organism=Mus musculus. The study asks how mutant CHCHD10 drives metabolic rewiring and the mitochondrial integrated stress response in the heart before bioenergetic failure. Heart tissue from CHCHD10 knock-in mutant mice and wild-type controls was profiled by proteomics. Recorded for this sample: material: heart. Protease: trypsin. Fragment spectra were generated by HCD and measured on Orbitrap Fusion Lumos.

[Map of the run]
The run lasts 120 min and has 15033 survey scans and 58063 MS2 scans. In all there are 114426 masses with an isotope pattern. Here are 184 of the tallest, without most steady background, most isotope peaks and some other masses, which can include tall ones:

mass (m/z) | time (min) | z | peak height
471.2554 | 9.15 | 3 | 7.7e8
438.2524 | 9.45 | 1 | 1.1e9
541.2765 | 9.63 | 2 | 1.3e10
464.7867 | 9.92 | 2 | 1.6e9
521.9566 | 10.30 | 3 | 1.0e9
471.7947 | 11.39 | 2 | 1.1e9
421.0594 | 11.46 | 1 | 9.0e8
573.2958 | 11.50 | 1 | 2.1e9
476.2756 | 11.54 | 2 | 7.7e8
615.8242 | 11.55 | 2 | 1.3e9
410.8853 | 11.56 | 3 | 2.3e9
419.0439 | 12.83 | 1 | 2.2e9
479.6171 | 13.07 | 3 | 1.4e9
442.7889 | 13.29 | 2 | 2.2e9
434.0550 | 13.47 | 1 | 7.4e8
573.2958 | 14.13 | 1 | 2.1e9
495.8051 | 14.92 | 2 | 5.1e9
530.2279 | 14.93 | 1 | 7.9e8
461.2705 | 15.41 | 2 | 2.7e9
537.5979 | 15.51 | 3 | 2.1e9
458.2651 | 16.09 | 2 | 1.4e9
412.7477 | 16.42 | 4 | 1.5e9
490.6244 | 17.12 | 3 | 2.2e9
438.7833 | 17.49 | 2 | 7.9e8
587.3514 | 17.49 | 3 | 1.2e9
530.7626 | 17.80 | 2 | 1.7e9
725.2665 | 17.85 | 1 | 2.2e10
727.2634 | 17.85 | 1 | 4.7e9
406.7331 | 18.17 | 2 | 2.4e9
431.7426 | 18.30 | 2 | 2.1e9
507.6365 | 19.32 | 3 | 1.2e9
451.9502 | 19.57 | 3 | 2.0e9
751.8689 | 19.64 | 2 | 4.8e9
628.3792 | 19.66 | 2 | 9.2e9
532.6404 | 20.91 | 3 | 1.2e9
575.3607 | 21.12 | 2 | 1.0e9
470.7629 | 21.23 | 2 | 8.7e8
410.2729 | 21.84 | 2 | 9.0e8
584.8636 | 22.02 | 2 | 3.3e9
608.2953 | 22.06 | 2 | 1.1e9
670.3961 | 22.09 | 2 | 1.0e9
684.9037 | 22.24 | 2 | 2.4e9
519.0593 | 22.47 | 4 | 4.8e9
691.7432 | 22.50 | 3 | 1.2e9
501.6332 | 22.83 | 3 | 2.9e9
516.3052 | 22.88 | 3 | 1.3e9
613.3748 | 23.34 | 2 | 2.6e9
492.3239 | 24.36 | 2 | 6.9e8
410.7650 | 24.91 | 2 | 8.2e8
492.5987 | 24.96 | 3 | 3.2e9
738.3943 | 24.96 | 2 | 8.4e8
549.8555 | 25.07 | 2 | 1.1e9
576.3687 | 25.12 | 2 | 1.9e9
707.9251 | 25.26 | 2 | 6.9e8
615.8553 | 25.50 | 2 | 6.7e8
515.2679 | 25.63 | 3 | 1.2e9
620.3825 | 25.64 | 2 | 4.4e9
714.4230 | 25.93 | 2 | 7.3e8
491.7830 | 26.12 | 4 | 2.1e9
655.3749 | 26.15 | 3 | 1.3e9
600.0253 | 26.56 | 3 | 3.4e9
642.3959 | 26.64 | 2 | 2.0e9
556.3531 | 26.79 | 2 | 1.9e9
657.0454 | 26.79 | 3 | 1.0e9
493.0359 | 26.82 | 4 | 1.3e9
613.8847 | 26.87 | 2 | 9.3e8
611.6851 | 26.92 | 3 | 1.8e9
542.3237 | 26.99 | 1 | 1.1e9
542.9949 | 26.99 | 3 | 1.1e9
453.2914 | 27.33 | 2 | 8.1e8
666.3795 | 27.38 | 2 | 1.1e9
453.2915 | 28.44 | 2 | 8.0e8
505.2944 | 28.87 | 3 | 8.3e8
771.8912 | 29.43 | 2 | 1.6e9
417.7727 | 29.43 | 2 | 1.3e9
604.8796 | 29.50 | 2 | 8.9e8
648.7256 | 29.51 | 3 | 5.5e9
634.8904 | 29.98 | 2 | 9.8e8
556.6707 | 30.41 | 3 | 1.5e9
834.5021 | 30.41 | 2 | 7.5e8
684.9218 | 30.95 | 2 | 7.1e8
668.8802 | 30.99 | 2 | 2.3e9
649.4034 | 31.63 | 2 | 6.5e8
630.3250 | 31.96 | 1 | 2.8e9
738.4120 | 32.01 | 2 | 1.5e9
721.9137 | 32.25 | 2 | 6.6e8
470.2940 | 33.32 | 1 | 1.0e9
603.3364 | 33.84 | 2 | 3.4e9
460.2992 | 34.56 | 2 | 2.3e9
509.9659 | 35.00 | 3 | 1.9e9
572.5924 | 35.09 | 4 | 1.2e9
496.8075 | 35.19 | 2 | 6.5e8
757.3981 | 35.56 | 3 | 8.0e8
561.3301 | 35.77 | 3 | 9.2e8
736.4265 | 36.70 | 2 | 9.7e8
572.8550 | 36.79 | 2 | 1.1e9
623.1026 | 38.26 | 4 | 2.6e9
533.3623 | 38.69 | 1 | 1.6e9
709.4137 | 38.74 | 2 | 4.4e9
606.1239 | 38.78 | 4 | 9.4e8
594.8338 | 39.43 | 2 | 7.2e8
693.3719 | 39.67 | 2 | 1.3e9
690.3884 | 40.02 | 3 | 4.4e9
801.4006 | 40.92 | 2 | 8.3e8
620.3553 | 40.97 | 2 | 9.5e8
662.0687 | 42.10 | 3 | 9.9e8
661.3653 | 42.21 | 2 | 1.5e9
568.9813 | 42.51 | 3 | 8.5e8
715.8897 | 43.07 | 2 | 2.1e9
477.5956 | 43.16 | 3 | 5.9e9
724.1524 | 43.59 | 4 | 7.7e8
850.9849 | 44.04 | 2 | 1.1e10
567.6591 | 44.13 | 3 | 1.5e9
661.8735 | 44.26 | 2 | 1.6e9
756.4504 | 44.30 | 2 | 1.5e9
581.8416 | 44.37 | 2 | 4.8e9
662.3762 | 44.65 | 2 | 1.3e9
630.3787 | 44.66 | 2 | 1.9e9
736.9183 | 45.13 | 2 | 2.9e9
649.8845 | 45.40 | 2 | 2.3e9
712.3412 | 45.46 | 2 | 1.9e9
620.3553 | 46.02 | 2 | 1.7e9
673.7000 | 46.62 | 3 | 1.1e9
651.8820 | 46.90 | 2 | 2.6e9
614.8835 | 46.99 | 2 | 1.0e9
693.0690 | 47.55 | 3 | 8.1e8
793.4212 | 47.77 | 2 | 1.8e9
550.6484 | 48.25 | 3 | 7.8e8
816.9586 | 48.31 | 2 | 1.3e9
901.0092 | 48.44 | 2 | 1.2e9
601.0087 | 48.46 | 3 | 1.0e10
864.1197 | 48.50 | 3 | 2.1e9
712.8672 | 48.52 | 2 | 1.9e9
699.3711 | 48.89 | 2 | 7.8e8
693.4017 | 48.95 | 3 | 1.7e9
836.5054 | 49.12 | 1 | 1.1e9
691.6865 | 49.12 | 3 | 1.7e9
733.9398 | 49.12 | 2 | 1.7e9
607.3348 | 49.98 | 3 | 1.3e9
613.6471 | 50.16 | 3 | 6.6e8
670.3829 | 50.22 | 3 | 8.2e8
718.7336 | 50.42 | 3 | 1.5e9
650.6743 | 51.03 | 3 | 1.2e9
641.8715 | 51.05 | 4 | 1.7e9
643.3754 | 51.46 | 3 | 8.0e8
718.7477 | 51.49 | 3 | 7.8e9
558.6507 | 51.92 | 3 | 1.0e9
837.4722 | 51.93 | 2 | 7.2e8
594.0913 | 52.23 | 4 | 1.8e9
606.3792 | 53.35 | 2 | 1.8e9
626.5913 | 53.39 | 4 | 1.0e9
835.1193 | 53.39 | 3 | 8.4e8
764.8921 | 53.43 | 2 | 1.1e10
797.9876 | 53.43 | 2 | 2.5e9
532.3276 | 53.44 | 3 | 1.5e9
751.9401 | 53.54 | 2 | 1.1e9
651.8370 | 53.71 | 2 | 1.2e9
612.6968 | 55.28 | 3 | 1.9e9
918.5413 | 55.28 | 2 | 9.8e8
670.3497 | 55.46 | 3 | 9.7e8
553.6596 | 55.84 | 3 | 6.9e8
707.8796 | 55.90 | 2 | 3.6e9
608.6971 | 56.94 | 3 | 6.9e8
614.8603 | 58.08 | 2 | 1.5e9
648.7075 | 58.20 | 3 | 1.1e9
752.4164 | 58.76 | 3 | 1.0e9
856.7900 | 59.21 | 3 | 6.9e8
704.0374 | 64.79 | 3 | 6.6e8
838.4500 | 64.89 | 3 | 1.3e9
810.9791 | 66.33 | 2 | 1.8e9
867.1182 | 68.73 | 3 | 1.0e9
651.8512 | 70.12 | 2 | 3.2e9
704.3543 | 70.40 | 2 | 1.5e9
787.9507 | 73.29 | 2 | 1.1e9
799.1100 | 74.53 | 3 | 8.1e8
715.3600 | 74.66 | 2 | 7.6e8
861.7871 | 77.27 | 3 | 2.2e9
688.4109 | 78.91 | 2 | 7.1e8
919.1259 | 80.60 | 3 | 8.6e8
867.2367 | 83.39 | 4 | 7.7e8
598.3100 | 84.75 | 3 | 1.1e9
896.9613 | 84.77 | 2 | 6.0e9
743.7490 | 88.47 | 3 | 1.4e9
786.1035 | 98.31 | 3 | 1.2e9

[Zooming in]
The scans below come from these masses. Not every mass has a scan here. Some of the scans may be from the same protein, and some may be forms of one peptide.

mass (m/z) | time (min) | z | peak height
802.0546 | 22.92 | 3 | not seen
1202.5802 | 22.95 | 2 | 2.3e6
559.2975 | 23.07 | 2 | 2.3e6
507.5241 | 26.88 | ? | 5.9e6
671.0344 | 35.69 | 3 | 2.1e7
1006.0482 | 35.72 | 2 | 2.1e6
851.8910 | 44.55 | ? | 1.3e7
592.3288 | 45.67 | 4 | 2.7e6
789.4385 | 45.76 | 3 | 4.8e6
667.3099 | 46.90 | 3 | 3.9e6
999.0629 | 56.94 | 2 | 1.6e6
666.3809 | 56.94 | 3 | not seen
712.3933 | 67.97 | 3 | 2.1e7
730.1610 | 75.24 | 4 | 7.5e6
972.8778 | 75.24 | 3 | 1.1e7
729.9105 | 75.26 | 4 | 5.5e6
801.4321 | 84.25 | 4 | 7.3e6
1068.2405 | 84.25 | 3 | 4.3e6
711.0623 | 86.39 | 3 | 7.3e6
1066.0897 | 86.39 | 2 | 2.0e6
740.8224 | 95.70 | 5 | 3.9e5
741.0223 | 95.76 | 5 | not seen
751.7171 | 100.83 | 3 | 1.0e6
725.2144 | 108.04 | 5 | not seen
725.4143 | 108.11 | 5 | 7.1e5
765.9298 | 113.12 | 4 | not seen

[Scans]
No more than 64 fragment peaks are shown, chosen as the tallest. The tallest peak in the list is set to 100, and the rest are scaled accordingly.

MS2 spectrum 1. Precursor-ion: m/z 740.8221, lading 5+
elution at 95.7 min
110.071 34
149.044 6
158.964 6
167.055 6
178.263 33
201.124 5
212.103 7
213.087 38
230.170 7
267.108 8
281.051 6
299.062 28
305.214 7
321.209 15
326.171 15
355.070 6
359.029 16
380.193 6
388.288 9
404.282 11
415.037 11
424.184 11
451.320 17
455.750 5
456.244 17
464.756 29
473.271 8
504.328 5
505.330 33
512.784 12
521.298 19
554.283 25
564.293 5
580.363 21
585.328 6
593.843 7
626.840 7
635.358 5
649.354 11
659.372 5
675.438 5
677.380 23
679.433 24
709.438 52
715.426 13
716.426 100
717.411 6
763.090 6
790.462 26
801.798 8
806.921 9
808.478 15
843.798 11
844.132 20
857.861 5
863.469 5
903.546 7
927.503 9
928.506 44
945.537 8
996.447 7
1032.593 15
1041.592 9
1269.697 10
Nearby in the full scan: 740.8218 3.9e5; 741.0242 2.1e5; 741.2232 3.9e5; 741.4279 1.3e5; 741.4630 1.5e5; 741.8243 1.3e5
Sequences that fit: {"(tmtpro)-GDSLILEHQWELEK(tmtpro)LELLHEVEK(tmtpro)": "99%"}
From: Kinesin-like protein KIF1B (Kif1b, Q60575)
Interpreted peaks: 110.071 H immonium; 305.214 cleaved tag; 380.193 LEH internal; 451.320 y1; 464.756 y5-NH3++; 473.271 y5++; 521.298 y6-NH3++; 564.293 b3; 580.363 y2; 585.328 b8++; 649.354 b9++; 659.372 b4-H2O; 675.438 LEK(tmtpro) internal; 677.380 b4; 679.433 y3; 763.090 b14+++; 790.462 b5; 801.798 y14+++; 806.921 b11++; 808.478 y4; 843.798 b16+++; 844.132 b16+++ M+1; 863.469 b12++; 903.546 b6; 928.506 y5-NH3; 945.537 y5; 1032.593 b7; 1041.592 y6-NH3

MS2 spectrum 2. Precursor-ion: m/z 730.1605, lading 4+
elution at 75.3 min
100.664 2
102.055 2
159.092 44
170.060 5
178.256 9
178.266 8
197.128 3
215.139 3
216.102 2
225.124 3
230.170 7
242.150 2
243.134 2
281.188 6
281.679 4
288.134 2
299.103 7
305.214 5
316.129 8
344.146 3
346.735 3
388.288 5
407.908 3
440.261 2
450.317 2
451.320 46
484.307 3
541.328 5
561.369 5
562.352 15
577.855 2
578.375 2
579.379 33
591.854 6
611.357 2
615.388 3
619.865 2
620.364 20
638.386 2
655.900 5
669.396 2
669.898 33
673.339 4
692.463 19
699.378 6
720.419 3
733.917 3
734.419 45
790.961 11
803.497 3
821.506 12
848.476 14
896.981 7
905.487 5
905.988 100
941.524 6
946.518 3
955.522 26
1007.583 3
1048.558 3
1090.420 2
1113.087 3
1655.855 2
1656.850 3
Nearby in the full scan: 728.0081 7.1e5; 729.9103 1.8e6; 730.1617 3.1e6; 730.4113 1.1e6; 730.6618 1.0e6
Sequences that fit: {"(tmtpro)-K(tmtpro)TENTGVELDDVWELQK(tmtpro) isolated at M+1": "99%"}
From: Spectrin alpha chain, erythrocytic 1 (Spta1, P08032)
Interpreted peaks: 102.055 E immonium; 159.092 W immonium; 215.139 EL-CO internal; 225.124 EL-H2O internal; 242.150 LQ internal; 243.134 EL internal; 281.679 y2-NH3++; 288.134 WE-CO internal; 305.214 cleaved tag; 316.129 WE internal; 344.146 LDD internal; 346.735 y3++; 451.320 y1; 484.307 b3++; 541.328 b4++; 561.369 y2-H2O; 562.352 y2-NH3; 579.379 y2; 591.854 b5++; 611.357 b6-H2O++; 620.364 b6++; 669.898 b7++; 692.463 y3; 734.419 b8++; 790.961 b9++; 803.497 y4-H2O; 821.506 y4; 848.476 b10++; 896.981 b11-H2O++; 905.988 b11++; 946.518 b12-H2O++; 955.522 b12++; 1007.583 y5; 1048.558 b13++; 1113.087 b14++

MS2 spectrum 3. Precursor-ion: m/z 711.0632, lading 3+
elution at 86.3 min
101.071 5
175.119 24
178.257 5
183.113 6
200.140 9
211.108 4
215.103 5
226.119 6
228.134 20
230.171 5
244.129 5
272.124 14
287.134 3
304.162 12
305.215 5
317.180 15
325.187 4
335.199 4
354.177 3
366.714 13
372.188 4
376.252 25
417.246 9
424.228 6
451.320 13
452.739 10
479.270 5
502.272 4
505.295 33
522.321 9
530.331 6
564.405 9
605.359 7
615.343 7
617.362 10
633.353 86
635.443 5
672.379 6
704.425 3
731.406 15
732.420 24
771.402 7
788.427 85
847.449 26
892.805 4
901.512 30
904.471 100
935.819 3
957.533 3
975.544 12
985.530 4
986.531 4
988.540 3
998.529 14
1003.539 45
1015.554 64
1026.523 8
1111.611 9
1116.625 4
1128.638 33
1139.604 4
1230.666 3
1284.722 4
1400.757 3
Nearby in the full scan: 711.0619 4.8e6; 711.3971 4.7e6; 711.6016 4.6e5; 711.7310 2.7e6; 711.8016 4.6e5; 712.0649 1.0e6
Sequences that fit: {"(tmtpro)-AEQVDGVINLGNSLIER": "99%"}
From: Spectrin alpha chain, erythrocytic 1 (Spta1, P08032)
Interpreted peaks: 101.071 Q immonium; 175.119 y1; 200.140 QV-CO internal; 215.103 VD internal; 228.134 QV internal; 272.124 VDG internal; 287.134 y2-NH3; 304.162 y2; 305.215 cleaved tag; 372.188 LGNS internal; 376.252 b1; 417.246 y3; 505.295 b2; 530.331 y4; 605.359 a3; 615.343 b3-H2O; 617.362 y5; 633.353 b3; 704.425 a4; 731.406 y6; 732.420 b4; 771.402 y7-NH3; 788.427 y7; 847.449 b5; 901.512 y8; 904.471 b6; 975.544 a7; 985.530 b7-H2O; 986.531 b7-H2O M+1; 998.529 y9-NH3; 1003.539 b7; 1015.554 y9; 1111.611 y10-NH3; 1116.625 b8; 1128.638 y10; 1230.666 b9; 1284.722 y12

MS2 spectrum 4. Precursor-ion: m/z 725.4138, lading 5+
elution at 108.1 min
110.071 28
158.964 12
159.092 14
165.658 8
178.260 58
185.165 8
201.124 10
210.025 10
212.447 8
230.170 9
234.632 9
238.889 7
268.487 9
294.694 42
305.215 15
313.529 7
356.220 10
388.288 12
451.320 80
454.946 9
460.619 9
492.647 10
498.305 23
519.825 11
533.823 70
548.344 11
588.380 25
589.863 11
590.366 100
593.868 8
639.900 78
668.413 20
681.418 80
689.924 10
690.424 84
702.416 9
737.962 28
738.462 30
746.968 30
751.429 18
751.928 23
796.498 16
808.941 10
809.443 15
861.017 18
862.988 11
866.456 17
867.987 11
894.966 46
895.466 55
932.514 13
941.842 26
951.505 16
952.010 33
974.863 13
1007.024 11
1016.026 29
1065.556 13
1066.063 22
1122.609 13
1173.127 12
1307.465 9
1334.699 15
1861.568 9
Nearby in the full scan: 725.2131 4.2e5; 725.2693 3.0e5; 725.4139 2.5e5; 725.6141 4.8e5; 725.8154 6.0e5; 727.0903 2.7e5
Sequences that fit: {"(tmtpro)-EK(tmtpro)EAIVTLVELGDDWERTEVLHK(tmtpro) isolated at M+1": "99%"}
From: Spectrin alpha chain, erythrocytic 1 (Spta1, P08032)
Interpreted peaks: 110.071 H immonium; 159.092 W immonium; 201.124 VT internal; 294.694 y2++; 305.215 cleaved tag; 451.320 y1; 498.305 b3++; 533.823 b4++; 588.380 y2; 590.366 b5++; 593.868 y7++; 639.900 b6++; 681.418 b7-H2O++; 690.424 b7++; 737.962 b8-H2O++; 738.462 b8-H2O++ M+1; 746.968 b8++; 751.429 y9++; 751.928 y9++ M+1; 796.498 b9++; 808.941 y10++; 809.443 y10++ M+1; 861.017 b10++; 866.456 y11++; 894.966 y12++; 895.466 y12++ M+1; 951.505 y13++; 952.010 y13++ M+1; 1007.024 y14-H2O++; 1016.026 y14++; 1065.556 y15++; 1066.063 y15++ M+1

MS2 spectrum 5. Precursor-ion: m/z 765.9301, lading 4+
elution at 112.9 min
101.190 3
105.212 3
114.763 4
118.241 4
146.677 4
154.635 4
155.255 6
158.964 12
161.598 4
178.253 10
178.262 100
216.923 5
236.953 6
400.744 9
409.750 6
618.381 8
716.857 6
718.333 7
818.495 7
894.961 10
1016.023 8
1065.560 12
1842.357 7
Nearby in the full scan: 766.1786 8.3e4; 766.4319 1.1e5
Sequences that fit: {"(tmtpro)-EAIVTLVELGDDWERTEVLHK(tmtpro)": "90%"}
From: Spectrin alpha chain, erythrocytic 1 (Spta1, P08032)
Interpreted peaks: 618.381 b3; 818.495 b5; 894.961 y12++; 1016.023 b15++; 1065.560 y15++

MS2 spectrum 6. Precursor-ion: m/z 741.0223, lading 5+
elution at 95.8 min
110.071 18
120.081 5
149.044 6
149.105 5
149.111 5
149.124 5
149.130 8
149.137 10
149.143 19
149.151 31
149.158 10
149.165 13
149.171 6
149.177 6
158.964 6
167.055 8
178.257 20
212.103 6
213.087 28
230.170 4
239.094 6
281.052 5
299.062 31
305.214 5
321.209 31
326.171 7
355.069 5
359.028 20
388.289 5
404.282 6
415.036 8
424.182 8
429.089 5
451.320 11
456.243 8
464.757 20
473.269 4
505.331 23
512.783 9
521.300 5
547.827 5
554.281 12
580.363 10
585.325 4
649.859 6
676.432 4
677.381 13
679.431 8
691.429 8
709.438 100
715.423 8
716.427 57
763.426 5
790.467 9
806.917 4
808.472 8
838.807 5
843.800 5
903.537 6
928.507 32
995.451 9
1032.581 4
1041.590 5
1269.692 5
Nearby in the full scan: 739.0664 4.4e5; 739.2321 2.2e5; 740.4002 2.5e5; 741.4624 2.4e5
Sequences that fit: {"(tmtpro)-GDSLILEHQWELEK(tmtpro)LELLHEVEK(tmtpro) isolated at M+1": "98%"}
From: Kinesin-like protein KIF1B (Kif1b, Q60575)
Interpreted peaks: 110.071 H immonium; 305.214 cleaved tag; 451.320 y1; 464.757 y5-NH3++; 473.269 y5++; 521.300 y6-NH3++; 580.363 y2; 585.325 b8++; 677.381 b4; 679.431 y3; 790.467 b5; 806.917 b11++; 808.472 y4; 843.800 b16+++; 903.537 b6; 928.507 y5-NH3; 1032.581 b7; 1041.590 y6-NH3

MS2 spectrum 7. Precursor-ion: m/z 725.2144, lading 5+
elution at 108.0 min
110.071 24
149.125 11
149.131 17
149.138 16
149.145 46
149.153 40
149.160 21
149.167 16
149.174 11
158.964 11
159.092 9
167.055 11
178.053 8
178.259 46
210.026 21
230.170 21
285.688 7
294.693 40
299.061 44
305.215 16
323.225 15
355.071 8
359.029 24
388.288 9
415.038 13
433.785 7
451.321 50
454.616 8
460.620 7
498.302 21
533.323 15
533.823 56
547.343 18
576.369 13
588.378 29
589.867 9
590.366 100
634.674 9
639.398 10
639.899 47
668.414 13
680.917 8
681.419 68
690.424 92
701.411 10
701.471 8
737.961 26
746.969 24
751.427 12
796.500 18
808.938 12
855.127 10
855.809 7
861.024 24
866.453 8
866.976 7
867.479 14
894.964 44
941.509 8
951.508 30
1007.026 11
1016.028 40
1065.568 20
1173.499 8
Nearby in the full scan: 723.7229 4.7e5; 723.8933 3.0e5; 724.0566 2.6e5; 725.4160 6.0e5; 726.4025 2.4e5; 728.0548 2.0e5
Sequences that fit: {"(tmtpro)-EK(tmtpro)EAIVTLVELGDDWERTEVLHK(tmtpro)": "99%"}
From: Spectrin alpha chain, erythrocytic 1 (Spta1, P08032)
Interpreted peaks: 110.071 H immonium; 159.092 W immonium; 294.693 y2++; 305.215 cleaved tag; 433.785 b2++; 451.321 y1; 498.302 b3++; 533.823 b4++; 588.378 y2; 590.366 b5++; 634.674 y13+++; 639.899 b6++; 681.419 b7-H2O++; 690.424 b7++; 701.471 y3; 737.961 b8-H2O++; 746.969 b8++; 751.427 y9++; 796.500 b9++; 808.938 y10++; 861.024 b10++; 866.453 y11++; 894.964 y12++; 941.509 b19+++; 951.508 y13++; 1007.026 y14-H2O++; 1016.028 y14++; 1065.568 y15++

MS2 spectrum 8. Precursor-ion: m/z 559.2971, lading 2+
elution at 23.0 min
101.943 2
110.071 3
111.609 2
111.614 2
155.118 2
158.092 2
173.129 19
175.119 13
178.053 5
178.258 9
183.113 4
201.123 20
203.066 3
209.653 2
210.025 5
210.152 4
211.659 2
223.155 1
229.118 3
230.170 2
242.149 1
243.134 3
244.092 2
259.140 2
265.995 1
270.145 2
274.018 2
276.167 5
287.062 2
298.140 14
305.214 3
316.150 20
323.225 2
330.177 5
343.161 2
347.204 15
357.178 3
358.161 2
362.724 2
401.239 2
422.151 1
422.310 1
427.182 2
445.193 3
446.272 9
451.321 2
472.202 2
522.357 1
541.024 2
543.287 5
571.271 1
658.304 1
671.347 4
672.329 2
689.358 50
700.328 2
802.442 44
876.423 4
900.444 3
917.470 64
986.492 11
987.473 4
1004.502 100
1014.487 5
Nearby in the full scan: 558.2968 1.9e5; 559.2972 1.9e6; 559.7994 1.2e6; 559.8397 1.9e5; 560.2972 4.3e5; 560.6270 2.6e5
Sequences that fit: {"ISDLENVATR": "99%"}
From: Spectrin alpha chain, erythrocytic 1 (Spta1, P08032)
Interpreted peaks: 158.092 y1-NH3; 173.129 a2; 175.119 y1; 183.113 b2-H2O; 201.123 b2; 203.066 SD internal; 229.118 DL internal; 243.134 LE internal; 244.092 EN internal; 259.140 y2-NH3; 276.167 y2; 298.140 b3-H2O; 316.150 b3; 330.177 y3-NH3; 343.161 ENV internal; 347.204 y3; 357.178 LEN internal; 358.161 DLE internal; 445.193 SDLE internal; 446.272 y4; 472.202 DLEN internal; 543.287 y5-NH3; 671.347 y6-H2O; 689.358 y6; 802.442 y7; 900.444 y8-NH3; 917.470 y8; 986.492 y9-H2O; 987.473 y9-NH3; 1004.502 y9

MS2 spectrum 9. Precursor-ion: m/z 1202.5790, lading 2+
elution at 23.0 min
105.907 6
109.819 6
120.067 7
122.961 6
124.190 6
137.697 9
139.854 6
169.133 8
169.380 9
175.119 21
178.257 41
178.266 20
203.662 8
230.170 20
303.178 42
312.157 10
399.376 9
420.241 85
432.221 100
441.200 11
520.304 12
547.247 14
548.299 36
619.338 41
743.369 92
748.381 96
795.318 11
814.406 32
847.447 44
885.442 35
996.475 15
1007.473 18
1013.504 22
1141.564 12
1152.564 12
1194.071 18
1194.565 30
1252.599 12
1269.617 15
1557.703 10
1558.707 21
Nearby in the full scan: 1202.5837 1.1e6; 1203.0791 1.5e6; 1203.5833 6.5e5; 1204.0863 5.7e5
Sequences that fit: {"(tmtpro)-DQAEVC(cam)QQQQAAPVDEAGR": "99%"}
From: Spectrin alpha chain, erythrocytic 1 (Spta1, P08032)
Interpreted peaks: 175.119 y1; 303.178 y3; 312.157 PVD internal; 420.241 b1; 432.221 y4; 441.200 PVDE internal; 520.304 a2; 547.247 y5; 548.299 b2; 619.338 b3; 743.369 y7; 748.381 b4; 814.406 y8; 847.447 b5; 885.442 y9; 996.475 y10-NH3; 1007.473 b6; 1013.504 y10; 1141.564 y11; 1194.071 parent-NH3++; 1194.565 parent-NH3++ M+1; 1252.599 y12-NH3; 1269.617 y12; 1557.703 y14

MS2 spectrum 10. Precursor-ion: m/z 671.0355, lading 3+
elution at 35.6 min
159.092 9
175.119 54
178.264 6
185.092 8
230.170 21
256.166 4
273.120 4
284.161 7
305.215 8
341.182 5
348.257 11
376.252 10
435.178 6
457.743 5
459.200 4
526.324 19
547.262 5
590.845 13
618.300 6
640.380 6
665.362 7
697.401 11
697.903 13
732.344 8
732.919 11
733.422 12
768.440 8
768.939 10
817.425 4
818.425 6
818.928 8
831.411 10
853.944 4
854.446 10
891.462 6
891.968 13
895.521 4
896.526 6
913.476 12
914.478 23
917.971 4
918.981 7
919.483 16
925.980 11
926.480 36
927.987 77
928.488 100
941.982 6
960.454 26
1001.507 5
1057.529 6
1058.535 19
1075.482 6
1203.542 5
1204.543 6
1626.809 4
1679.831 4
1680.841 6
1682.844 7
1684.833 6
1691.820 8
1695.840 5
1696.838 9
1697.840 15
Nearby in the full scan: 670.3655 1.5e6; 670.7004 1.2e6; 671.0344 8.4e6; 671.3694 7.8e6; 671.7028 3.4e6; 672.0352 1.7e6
Sequences that fit: {"(tmtpro)-AK(tmtpro)QDEVNAAWDR": "99%"}
From: Spectrin alpha chain, erythrocytic 1 (Spta1, P08032)
Interpreted peaks: 159.092 W immonium; 175.119 y1; 273.120 y2-NH3; 305.215 cleaved tag; 348.257 a1; 376.252 b1; 459.200 y3-NH3; 526.324 b4++; 547.262 y4; 590.845 b5++; 618.300 y5; 640.380 b6++; 665.362 parent-NH3+++; 697.401 b7++; 697.903 b7++ M+1; 732.344 y6; 732.919 b8++; 733.422 b8++ M+1; 768.440 b9++; 768.939 b9++ M+1; 818.425 y11++; 818.928 y11++ M+1; 831.411 y7; 960.454 y8; 1075.482 y9; 1203.542 y10; 1204.543 y10 M+1

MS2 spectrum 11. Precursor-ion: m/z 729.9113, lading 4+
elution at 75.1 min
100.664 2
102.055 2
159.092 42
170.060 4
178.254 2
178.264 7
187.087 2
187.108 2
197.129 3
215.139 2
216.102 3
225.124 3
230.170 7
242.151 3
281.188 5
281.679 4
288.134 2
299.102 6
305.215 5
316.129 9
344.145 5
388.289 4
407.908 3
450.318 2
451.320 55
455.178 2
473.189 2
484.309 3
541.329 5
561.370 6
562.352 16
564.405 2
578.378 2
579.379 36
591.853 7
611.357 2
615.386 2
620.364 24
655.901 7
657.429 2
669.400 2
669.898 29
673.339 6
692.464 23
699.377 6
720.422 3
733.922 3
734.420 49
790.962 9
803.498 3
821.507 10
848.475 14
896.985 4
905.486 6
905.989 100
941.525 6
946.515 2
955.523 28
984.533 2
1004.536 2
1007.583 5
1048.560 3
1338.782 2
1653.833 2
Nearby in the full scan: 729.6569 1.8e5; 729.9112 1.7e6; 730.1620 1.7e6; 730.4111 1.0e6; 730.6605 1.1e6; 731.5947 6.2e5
Sequences that fit: {"(tmtpro)-K(tmtpro)TENTGVELDDVWELQK(tmtpro)": "99%"}
From: Spectrin alpha chain, erythrocytic 1 (Spta1, P08032)
Interpreted peaks: 102.055 E immonium; 159.092 W immonium; 242.151 LQ internal; 281.679 y2-NH3++; 288.134 WE-CO internal; 305.215 cleaved tag; 316.129 WE internal; 344.145 LDD internal; 451.320 y1; 473.189 ELDD internal; 484.309 b3++; 541.329 b4++; 561.370 y2-H2O; 562.352 y2-NH3; 579.379 y2; 591.853 b5++; 611.357 b6-H2O++; 620.364 b6++; 669.898 b7++; 692.464 y3; 734.420 b8++; 790.962 b9++; 803.498 y4-H2O; 821.507 y4; 848.475 b10++; 896.985 b11-H2O++; 905.989 b11++; 946.515 b12-H2O++; 955.523 b12++; 1007.583 y5; 1048.560 b13++; 1338.782 b7

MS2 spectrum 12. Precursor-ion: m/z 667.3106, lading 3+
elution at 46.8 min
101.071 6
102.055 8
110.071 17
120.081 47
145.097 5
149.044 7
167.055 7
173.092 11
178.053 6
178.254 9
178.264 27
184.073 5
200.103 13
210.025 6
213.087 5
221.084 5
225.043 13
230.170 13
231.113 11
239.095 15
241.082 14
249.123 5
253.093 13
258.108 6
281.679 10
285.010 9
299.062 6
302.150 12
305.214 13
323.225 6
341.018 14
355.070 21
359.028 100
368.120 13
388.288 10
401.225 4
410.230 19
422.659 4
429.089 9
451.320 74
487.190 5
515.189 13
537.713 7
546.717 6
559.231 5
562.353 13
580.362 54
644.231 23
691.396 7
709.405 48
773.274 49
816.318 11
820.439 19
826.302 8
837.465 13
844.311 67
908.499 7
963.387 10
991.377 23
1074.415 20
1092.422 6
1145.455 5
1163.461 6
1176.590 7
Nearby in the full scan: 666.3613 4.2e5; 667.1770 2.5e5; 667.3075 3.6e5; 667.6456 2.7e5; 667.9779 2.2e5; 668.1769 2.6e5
Sequences that fit: {"HDDFEEAFTAQEEK(tmtpro)": "99%"}
From: Spectrin alpha chain, erythrocytic 1 (Spta1, P08032)
Interpreted peaks: 101.071 Q immonium; 102.055 E immonium; 110.071 H immonium; 120.081 F immonium; 145.097 TA-CO internal; 173.092 TA internal; 200.103 AQ internal; 231.113 FT-H2O internal; 249.123 FT internal; 253.093 b2; 258.108 QE internal; 281.679 y2-H2O++; 305.214 cleaved tag; 368.120 b3; 410.230 y4-H2O++; 422.659 b7++; 451.320 y1; 487.190 b8-H2O++; 515.189 b4; 537.713 b9-H2O++; 546.717 b9++; 562.353 y2-H2O; 580.362 y2; 644.231 b5; 691.396 y3-H2O; 709.405 y3; 773.274 b6; 816.318 a7; 820.439 y4-NH3; 826.302 b7-H2O; 837.465 y4; 844.311 b7; 908.499 y5; 963.387 a8; 991.377 b8; 1074.415 b9-H2O; 1092.422 b9; 1145.455 b10-H2O; 1163.461 b10

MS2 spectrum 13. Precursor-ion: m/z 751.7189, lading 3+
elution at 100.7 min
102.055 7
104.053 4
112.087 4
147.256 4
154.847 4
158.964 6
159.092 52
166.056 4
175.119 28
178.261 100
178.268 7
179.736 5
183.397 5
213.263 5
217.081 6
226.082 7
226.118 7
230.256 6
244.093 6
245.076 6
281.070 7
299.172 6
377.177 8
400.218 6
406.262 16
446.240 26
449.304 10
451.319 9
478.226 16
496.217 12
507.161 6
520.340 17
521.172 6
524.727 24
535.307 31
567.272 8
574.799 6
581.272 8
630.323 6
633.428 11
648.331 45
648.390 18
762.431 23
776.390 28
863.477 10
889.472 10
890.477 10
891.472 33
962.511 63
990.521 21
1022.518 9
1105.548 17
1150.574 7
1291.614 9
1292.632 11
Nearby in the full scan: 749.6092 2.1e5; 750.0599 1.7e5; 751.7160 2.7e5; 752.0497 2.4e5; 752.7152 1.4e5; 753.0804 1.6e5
Sequences that fit: {"(tmtpro)-TELNEAWDTLQGLTSDR": "99%"}
From: Spectrin alpha chain, erythrocytic 1 (Spta1, P08032)
Interpreted peaks: 102.055 E immonium; 112.087 R-NH3 immonium; 159.092 W immonium; 175.119 y1; 217.081 DT internal; 226.082 NE-H2O internal; 244.093 NE internal; 299.172 LQG internal; 377.177 y3; 400.218 TLQG internal; 406.262 b1; 478.226 y4; 535.307 b2; 630.323 y6-H2O; 648.331 y6; 648.390 b3; 762.431 b4; 776.390 y7; 863.477 a5; 889.472 y8; 890.477 y8 M+1; 891.472 b5; 962.511 b6; 990.521 y9; 1105.548 y10

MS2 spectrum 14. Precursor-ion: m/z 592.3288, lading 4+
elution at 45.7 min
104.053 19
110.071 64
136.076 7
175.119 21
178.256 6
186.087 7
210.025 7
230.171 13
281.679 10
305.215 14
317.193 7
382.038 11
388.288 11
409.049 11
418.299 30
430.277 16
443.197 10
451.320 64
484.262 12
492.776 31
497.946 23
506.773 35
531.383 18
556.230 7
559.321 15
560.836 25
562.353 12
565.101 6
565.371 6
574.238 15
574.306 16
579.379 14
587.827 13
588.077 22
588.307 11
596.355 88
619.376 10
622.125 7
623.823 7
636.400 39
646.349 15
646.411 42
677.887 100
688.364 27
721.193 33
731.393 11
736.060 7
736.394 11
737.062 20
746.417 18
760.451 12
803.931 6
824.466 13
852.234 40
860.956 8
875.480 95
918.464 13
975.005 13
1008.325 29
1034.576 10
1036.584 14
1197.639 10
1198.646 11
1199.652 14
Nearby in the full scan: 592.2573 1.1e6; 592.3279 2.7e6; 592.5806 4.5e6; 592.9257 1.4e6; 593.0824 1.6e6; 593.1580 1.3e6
Sequences that fit: {"(tmtpro)-LIDNDHYAK(tmtpro)EEIAAR": "99%"}
From: Spectrin alpha chain, erythrocytic 1 (Spta1, P08032)
Interpreted peaks: 110.071 H immonium; 136.076 Y immonium; 175.119 y1; 305.215 cleaved tag; 317.193 y3; 418.299 b1; 430.277 y4; 497.946 y10+++; 506.773 b6++; 531.383 b2; 559.321 y5; 560.836 y7++; 562.353 K(tmtpro)E internal; 574.306 y12+++; 587.827 parent-H2O++++; 588.077 parent-NH3++++; 588.307 b7++; 596.355 y8++; 623.823 b8++; 646.349 b11+++; 646.411 b3; 677.887 y9++; 688.364 y6; 731.393 b14+++; 746.417 y10++; 760.451 b4; 803.931 y11++; 860.956 y12++; 875.480 b5; 918.464 y13++; 975.005 y14++

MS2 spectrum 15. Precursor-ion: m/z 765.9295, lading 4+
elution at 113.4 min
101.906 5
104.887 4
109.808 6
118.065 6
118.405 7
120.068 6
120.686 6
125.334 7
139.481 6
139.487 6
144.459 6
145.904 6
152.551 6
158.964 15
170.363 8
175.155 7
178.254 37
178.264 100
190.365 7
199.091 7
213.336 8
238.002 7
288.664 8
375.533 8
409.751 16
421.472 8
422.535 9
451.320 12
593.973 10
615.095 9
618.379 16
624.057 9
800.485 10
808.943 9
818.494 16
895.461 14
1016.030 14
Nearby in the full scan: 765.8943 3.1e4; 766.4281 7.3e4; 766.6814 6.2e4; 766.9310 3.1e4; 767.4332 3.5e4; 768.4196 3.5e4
The same precursor as scan 5. Recurring here: that scan's b3, b5 and b15++.
Sequences that fit: {"(tmtpro)-EAIVTLVELGDDWERTEVLHK(tmtpro)": "90%"}
From: Spectrin alpha chain, erythrocytic 1 (Spta1, P08032)
Interpreted peaks: 451.320 y1; 618.379 b3; 800.485 b5-H2O; 808.943 y10++; 818.494 b5; 1016.030 b15++

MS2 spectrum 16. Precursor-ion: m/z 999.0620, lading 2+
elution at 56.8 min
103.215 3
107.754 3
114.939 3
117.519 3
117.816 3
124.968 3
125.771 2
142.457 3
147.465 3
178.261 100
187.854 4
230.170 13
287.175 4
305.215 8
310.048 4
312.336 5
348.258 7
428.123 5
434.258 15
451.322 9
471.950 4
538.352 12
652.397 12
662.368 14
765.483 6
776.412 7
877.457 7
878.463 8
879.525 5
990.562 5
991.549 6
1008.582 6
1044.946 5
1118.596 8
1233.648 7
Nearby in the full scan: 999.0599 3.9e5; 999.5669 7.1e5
Sequences that fit: {"(tmtpro)-EIDNTLQNINSK(tmtpro)": "99%"}
From: Spectrin alpha chain, erythrocytic 1 (Spta1, P08032)
Interpreted peaks: 305.215 cleaved tag; 434.258 b1; 451.322 y1; 538.352 y2; 652.397 y3; 662.368 b3; 765.483 y4; 776.412 b4; 877.457 b5; 879.525 y5; 1118.596 b7

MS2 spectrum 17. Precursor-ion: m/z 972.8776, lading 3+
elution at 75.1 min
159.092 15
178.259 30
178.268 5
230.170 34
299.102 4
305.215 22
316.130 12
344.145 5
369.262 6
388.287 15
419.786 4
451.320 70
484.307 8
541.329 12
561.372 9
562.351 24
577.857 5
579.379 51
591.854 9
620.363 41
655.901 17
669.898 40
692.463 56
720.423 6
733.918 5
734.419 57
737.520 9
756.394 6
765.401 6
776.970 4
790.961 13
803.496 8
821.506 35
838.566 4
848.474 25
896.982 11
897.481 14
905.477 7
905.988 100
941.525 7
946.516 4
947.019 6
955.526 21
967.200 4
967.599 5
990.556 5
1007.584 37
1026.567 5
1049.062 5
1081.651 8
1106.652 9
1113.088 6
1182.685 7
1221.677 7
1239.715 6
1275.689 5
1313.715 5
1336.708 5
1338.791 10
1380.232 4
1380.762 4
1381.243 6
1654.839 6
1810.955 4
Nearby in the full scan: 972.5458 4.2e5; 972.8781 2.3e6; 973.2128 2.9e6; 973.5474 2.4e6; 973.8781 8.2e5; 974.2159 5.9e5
The same neutral mass as scan 11, at another charge and at about the same time. Recurring here: scan 11's b10++, b11++, b12++, y1, y2, y3, y4 and y5.
Sequences that fit: {"(tmtpro)-K(tmtpro)TENTGVELDDVWELQK(tmtpro)": "99%"}
From: Spectrin alpha chain, erythrocytic 1 (Spta1, P08032)
Interpreted peaks: 159.092 W immonium; 305.215 cleaved tag; 316.130 WE internal; 344.145 LDD internal; 369.262 b1++; 419.786 b2++; 451.320 y1; 484.307 b3++; 541.329 b4++; 561.372 y2-H2O; 562.351 y2-NH3; 579.379 y2; 591.854 b5++; 620.363 b6++; 669.898 b7++; 692.463 y3; 734.419 b8++; 737.520 b1; 790.961 b9++; 803.496 y4-H2O; 821.506 y4; 838.566 b2; 848.474 b10++; 896.982 b11-H2O++; 897.481 b11-NH3++; 905.988 b11++; 946.516 b12-H2O++; 947.019 b12-H2O++ M+1; 955.526 b12++; 967.200 parent-NH3+++; 967.599 b3; 990.556 y5-NH3; 1007.584 y5; 1081.651 b4; 1106.652 y6; 1113.088 b14++; 1221.677 y7; 1239.715 b6; 1336.708 y8; 1338.791 b7; 1810.955 b11

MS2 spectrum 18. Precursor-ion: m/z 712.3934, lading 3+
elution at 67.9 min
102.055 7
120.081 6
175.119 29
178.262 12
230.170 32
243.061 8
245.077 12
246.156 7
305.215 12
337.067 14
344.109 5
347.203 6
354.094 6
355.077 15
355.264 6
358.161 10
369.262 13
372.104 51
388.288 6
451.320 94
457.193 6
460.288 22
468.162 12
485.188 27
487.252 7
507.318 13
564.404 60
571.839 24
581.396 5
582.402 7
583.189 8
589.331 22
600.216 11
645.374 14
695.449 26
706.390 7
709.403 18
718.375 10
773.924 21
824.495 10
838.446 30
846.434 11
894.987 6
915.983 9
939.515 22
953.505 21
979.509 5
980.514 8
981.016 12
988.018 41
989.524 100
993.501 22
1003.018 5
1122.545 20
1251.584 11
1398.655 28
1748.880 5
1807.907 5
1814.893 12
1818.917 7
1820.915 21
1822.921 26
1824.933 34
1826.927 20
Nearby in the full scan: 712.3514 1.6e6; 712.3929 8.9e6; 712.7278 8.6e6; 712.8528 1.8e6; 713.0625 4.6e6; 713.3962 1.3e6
Sequences that fit: {"(tmtpro)-K(tmtpro)FEEFQEELTAR": "99%"}
From: Spectrin alpha chain, erythrocytic 1 (Spta1, P08032)
Interpreted peaks: 102.055 E immonium; 120.081 F immonium; 175.119 y1; 246.156 y2; 305.215 cleaved tag; 347.203 y3; 369.262 b1++; 460.288 y4; 507.318 b3++; 571.839 b4++; 589.331 y5; 645.374 b5++; 706.390 parent-H2O+++; 709.403 b6++; 718.375 y6; 773.924 b7++; 838.446 b8++; 846.434 y7; 894.987 b9++; 993.501 y8; 1122.545 y9; 1251.584 y10; 1398.655 y11

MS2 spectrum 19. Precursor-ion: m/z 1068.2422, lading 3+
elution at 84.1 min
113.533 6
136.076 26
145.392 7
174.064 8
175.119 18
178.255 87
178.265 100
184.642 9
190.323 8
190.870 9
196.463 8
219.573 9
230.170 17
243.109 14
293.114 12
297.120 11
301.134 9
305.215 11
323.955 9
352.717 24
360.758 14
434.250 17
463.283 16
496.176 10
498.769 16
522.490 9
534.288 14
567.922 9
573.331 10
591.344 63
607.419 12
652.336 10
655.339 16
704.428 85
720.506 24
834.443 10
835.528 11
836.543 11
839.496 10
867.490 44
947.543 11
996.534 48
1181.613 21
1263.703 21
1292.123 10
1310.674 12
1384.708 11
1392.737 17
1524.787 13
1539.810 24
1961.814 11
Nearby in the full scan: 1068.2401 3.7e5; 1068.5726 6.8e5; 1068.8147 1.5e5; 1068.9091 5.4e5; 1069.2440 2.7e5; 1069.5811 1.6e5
Sequences that fit: {"(tmtpro)-GTQLYEANQLLQFENNAEDLK(tmtpro)R": "99%"}
From: Spectrin alpha chain, erythrocytic 1 (Spta1, P08032)
Interpreted peaks: 136.076 Y immonium; 175.119 y1; 243.109 NQ internal; 293.114 YE internal; 305.215 cleaved tag; 360.758 y3++; 463.283 b2; 573.331 b3-H2O; 591.344 b3; 607.419 y2; 704.428 b4; 720.506 y3; 834.443 y11++; 835.528 y4; 839.496 a5; 867.490 b5; 947.543 y5-NH3; 996.534 b6; 1181.613 b8; 1263.703 y8; 1392.737 y9; 1539.810 y10

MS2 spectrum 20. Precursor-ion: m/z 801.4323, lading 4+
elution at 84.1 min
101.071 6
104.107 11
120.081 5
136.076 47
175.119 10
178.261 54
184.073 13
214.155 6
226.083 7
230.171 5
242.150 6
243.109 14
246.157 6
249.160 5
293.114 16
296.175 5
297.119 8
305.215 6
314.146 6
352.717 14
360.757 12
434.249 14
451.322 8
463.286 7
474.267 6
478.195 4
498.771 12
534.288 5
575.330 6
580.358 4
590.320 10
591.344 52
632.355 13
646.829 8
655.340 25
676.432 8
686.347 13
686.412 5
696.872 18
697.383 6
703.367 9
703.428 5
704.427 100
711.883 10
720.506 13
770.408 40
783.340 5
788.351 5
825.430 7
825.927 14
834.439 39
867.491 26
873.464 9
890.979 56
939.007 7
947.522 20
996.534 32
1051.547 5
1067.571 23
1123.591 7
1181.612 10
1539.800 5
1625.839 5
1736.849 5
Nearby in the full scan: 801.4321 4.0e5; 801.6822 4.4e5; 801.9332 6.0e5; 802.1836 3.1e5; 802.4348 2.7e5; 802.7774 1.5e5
Same neutral mass as scan 19, at another charge and at about the same time. The peaks in common include that scan's b5, b6, b8, y1, y3, y3++, y10 and y11++.
Sequences that fit: {"(tmtpro)-GTQLYEANQLLQFENNAEDLK(tmtpro)R": "99%"}
From: Spectrin alpha chain, erythrocytic 1 (Spta1, P08032)
Interpreted peaks: 101.071 Q immonium; 120.081 F immonium; 136.076 Y immonium; 175.119 y1; 214.155 QL-CO internal; 242.150 QL internal; 243.109 NQ internal; 293.114 YE internal; 305.215 cleaved tag; 314.146 ANQ internal; 360.757 y3++; 463.286 b2; 478.195 YEAN internal; 575.330 y7++; 591.344 b3; 632.355 y8++; 676.432 a4; 686.412 b4-H2O; 696.872 y9++; 704.427 b4; 720.506 y3; 770.408 y10++; 825.430 y11-H2O++; 825.927 y11-NH3++; 834.439 y11++; 867.491 b5; 890.979 y12++; 939.007 y13-NH3++; 947.522 y13++; 996.534 b6; 1067.571 b7; 1181.612 b8; 1539.800 y10

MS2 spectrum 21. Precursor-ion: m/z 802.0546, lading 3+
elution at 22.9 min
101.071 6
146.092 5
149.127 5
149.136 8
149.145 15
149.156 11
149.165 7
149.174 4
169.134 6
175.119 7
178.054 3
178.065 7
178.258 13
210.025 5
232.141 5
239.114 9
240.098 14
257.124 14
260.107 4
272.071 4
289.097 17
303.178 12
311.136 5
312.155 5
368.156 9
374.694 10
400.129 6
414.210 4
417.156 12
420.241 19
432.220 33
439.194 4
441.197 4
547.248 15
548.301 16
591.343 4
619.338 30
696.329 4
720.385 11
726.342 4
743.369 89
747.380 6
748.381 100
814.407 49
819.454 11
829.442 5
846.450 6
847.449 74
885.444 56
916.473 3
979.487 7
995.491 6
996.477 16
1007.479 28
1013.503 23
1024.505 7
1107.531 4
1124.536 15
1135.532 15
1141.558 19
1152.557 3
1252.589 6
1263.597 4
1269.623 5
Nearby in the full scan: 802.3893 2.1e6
The same neutral mass as scan 9, in a different charge state and at about the same time. Shared peaks include that scan's y4, y5, y7, y8, y9, y10, y11 and y12.
Sequences that fit: {"(tmtpro)-DQAEVC(cam)QQQQAAPVDEAGR": "99%"}
From: Spectrin alpha chain, erythrocytic 1 (Spta1, P08032)
Interpreted peaks: 101.071 Q immonium; 175.119 y1; 232.141 y2; 257.124 QQ internal; 260.107 VC(cam) internal; 289.097 C(cam)Q internal; 303.178 y3; 312.155 PVD internal; 414.210 y4-H2O; 417.156 C(cam)QQ internal; 420.241 b1; 432.220 y4; 441.197 PVDE internal; 547.248 y5; 548.301 b2; 591.343 a3; 619.338 b3; 720.385 a4; 726.342 y7-NH3; 743.369 y7; 748.381 b4; 814.407 y8; 819.454 a5; 829.442 b5-H2O; 847.449 b5; 885.444 y9; 979.487 a6; 995.491 y10-H2O; 996.477 y10-NH3; 1007.479 b6; 1013.503 y10; 1124.536 y11-NH3; 1135.532 b7; 1141.558 y11; 1252.589 y12-NH3; 1263.597 b8; 1269.623 y12

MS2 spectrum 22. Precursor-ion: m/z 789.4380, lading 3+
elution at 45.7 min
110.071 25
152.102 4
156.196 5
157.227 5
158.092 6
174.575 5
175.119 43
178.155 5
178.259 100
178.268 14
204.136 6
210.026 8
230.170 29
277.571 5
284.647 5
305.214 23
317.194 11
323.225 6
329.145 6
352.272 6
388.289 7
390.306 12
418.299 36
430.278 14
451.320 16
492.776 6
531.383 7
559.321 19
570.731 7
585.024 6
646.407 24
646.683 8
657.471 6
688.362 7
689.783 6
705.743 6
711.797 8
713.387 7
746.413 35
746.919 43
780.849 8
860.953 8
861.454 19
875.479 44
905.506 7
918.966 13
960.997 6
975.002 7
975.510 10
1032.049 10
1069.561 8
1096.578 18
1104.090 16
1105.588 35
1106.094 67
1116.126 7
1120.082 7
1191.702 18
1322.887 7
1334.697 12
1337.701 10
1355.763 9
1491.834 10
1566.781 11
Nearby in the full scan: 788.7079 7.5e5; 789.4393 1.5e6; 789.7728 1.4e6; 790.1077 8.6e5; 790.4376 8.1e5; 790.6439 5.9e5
The same neutral mass as scan 14, at another charge and at about the same time. Recurring here: that scan's y1, y3, y4, y5, y6, y10++, y12++ and y14++.
Sequences that fit: {"(tmtpro)-LIDNDHYAK(tmtpro)EEIAAR": "99%"}
From: Spectrin alpha chain, erythrocytic 1 (Spta1, P08032)
Interpreted peaks: 110.071 H immonium; 158.092 y1-NH3; 175.119 y1; 305.214 cleaved tag; 317.194 y3; 390.306 a1; 418.299 b1; 430.278 y4; 531.383 b2; 559.321 y5; 646.407 b3; 688.362 y6; 746.413 y10++; 746.919 y10++ M+1; 860.953 y12++; 875.479 b5; 975.002 y14++; 975.510 y14++ M+1; 1191.702 y8; 1491.834 y10

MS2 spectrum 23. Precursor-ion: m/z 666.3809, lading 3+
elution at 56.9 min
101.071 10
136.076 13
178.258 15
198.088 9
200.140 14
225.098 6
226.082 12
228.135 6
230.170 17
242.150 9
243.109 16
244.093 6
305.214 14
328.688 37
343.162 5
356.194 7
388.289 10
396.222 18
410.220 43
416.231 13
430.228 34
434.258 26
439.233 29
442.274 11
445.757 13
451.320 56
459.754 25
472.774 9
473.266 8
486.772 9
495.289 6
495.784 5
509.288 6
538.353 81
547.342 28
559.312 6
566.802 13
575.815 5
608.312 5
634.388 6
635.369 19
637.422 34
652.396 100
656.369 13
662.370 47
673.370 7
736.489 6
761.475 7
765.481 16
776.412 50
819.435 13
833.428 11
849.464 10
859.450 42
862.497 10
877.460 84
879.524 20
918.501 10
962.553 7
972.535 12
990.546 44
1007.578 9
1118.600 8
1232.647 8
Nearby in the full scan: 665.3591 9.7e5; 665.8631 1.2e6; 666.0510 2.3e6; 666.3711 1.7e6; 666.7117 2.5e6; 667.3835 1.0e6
The same neutral mass as scan 16, in a different charge state and at about the same time. Recurring here: scan 16's b4, b5, b7, y1, y2, y3, y4 and y5.
Sequences that fit: {"(tmtpro)-EIDNTLQNINSK(tmtpro)": "99%"}
From: Spectrin alpha chain, erythrocytic 1 (Spta1, P08032)
Interpreted peaks: 101.071 Q immonium; 200.140 NI-CO internal; 228.135 NI internal; 242.150 LQ internal; 243.109 QN internal; 305.214 cleaved tag; 343.162 IDN internal; 356.194 LQN internal; 434.258 b1; 451.320 y1; 495.289 y6-H2O++; 495.784 y6-NH3++; 538.353 y2; 547.342 b2; 634.388 y3-H2O; 635.369 y3-NH3; 652.396 y3; 662.370 b3; 765.481 y4; 776.412 b4; 849.464 a5; 859.450 b5-H2O; 862.497 y5-NH3; 877.460 b5; 879.524 y5; 962.553 a6; 972.535 b6-H2O; 990.546 b6; 1007.578 y6; 1118.600 b7; 1232.647 b8

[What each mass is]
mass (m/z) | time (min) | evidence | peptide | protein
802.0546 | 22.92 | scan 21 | (tmtpro)-DQAEVC(cam)QQQQAAPVDEAGR | Spta1
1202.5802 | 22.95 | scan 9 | (tmtpro)-DQAEVC(cam)QQQQAAPVDEAGR | Spta1
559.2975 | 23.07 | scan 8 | ISDLENVATR | Spta1
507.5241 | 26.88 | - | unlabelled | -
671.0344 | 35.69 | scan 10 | (tmtpro)-AK(tmtpro)QDEVNAAWDR | Spta1
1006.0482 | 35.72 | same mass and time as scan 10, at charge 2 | (tmtpro)-AK(tmtpro)QDEVNAAWDR | Spta1
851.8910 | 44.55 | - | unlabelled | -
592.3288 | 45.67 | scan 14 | (tmtpro)-LIDNDHYAK(tmtpro)EEIAAR | Spta1
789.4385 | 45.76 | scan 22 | (tmtpro)-LIDNDHYAK(tmtpro)EEIAAR | Spta1
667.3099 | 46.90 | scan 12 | HDDFEEAFTAQEEK(tmtpro) | Spta1
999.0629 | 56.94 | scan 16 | (tmtpro)-EIDNTLQNINSK(tmtpro) | Spta1
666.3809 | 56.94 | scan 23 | (tmtpro)-EIDNTLQNINSK(tmtpro) | Spta1
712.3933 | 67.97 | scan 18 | (tmtpro)-K(tmtpro)FEEFQEELTAR | Spta1
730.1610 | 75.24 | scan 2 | (tmtpro)-K(tmtpro)TENTGVELDDVWELQK(tmtpro) isolated at M+1 | Spta1
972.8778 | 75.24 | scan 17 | (tmtpro)-K(tmtpro)TENTGVELDDVWELQK(tmtpro) | Spta1
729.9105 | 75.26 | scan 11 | (tmtpro)-K(tmtpro)TENTGVELDDVWELQK(tmtpro) | Spta1
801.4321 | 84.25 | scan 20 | (tmtpro)-GTQLYEANQLLQFENNAEDLK(tmtpro)R | Spta1
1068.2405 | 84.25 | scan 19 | (tmtpro)-GTQLYEANQLLQFENNAEDLK(tmtpro)R | Spta1
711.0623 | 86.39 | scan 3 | (tmtpro)-AEQVDGVINLGNSLIER | Spta1
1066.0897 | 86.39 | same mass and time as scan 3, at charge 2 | (tmtpro)-AEQVDGVINLGNSLIER | Spta1
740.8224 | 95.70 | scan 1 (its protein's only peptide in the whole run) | (tmtpro)-GDSLILEHQWELEK(tmtpro)LELLHEVEK(tmtpro) | Kif1b (rests on one peptide)
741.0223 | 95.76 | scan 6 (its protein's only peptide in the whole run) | (tmtpro)-GDSLILEHQWELEK(tmtpro)LELLHEVEK(tmtpro) isolated at M+1 | Kif1b (rests on one peptide)
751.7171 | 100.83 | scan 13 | (tmtpro)-TELNEAWDTLQGLTSDR | Spta1
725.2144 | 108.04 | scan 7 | (tmtpro)-EK(tmtpro)EAIVTLVELGDDWERTEVLHK(tmtpro) | Spta1
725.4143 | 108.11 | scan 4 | (tmtpro)-EK(tmtpro)EAIVTLVELGDDWERTEVLHK(tmtpro) isolated at M+1 | Spta1
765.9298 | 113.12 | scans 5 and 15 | (tmtpro)-EAIVTLVELGDDWERTEVLHK(tmtpro) | Spta1

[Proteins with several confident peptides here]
- Scans 2, 3, 4, 5, 7, 8, 9, 10, 11, 12, 13, 14, 15, 16, 17, 18, 19, 20, 21, 22 and 23: 13 peptides of Spectrin alpha chain, erythrocytic 1 (Spta1, P08032). These scans cover residues 174-208, 235-246, 516-529, 678-699, 958-976, 1100-1116, 1263-1279, 1363-1374, 1448-1472 and 1550-1566 of its 2415 residues.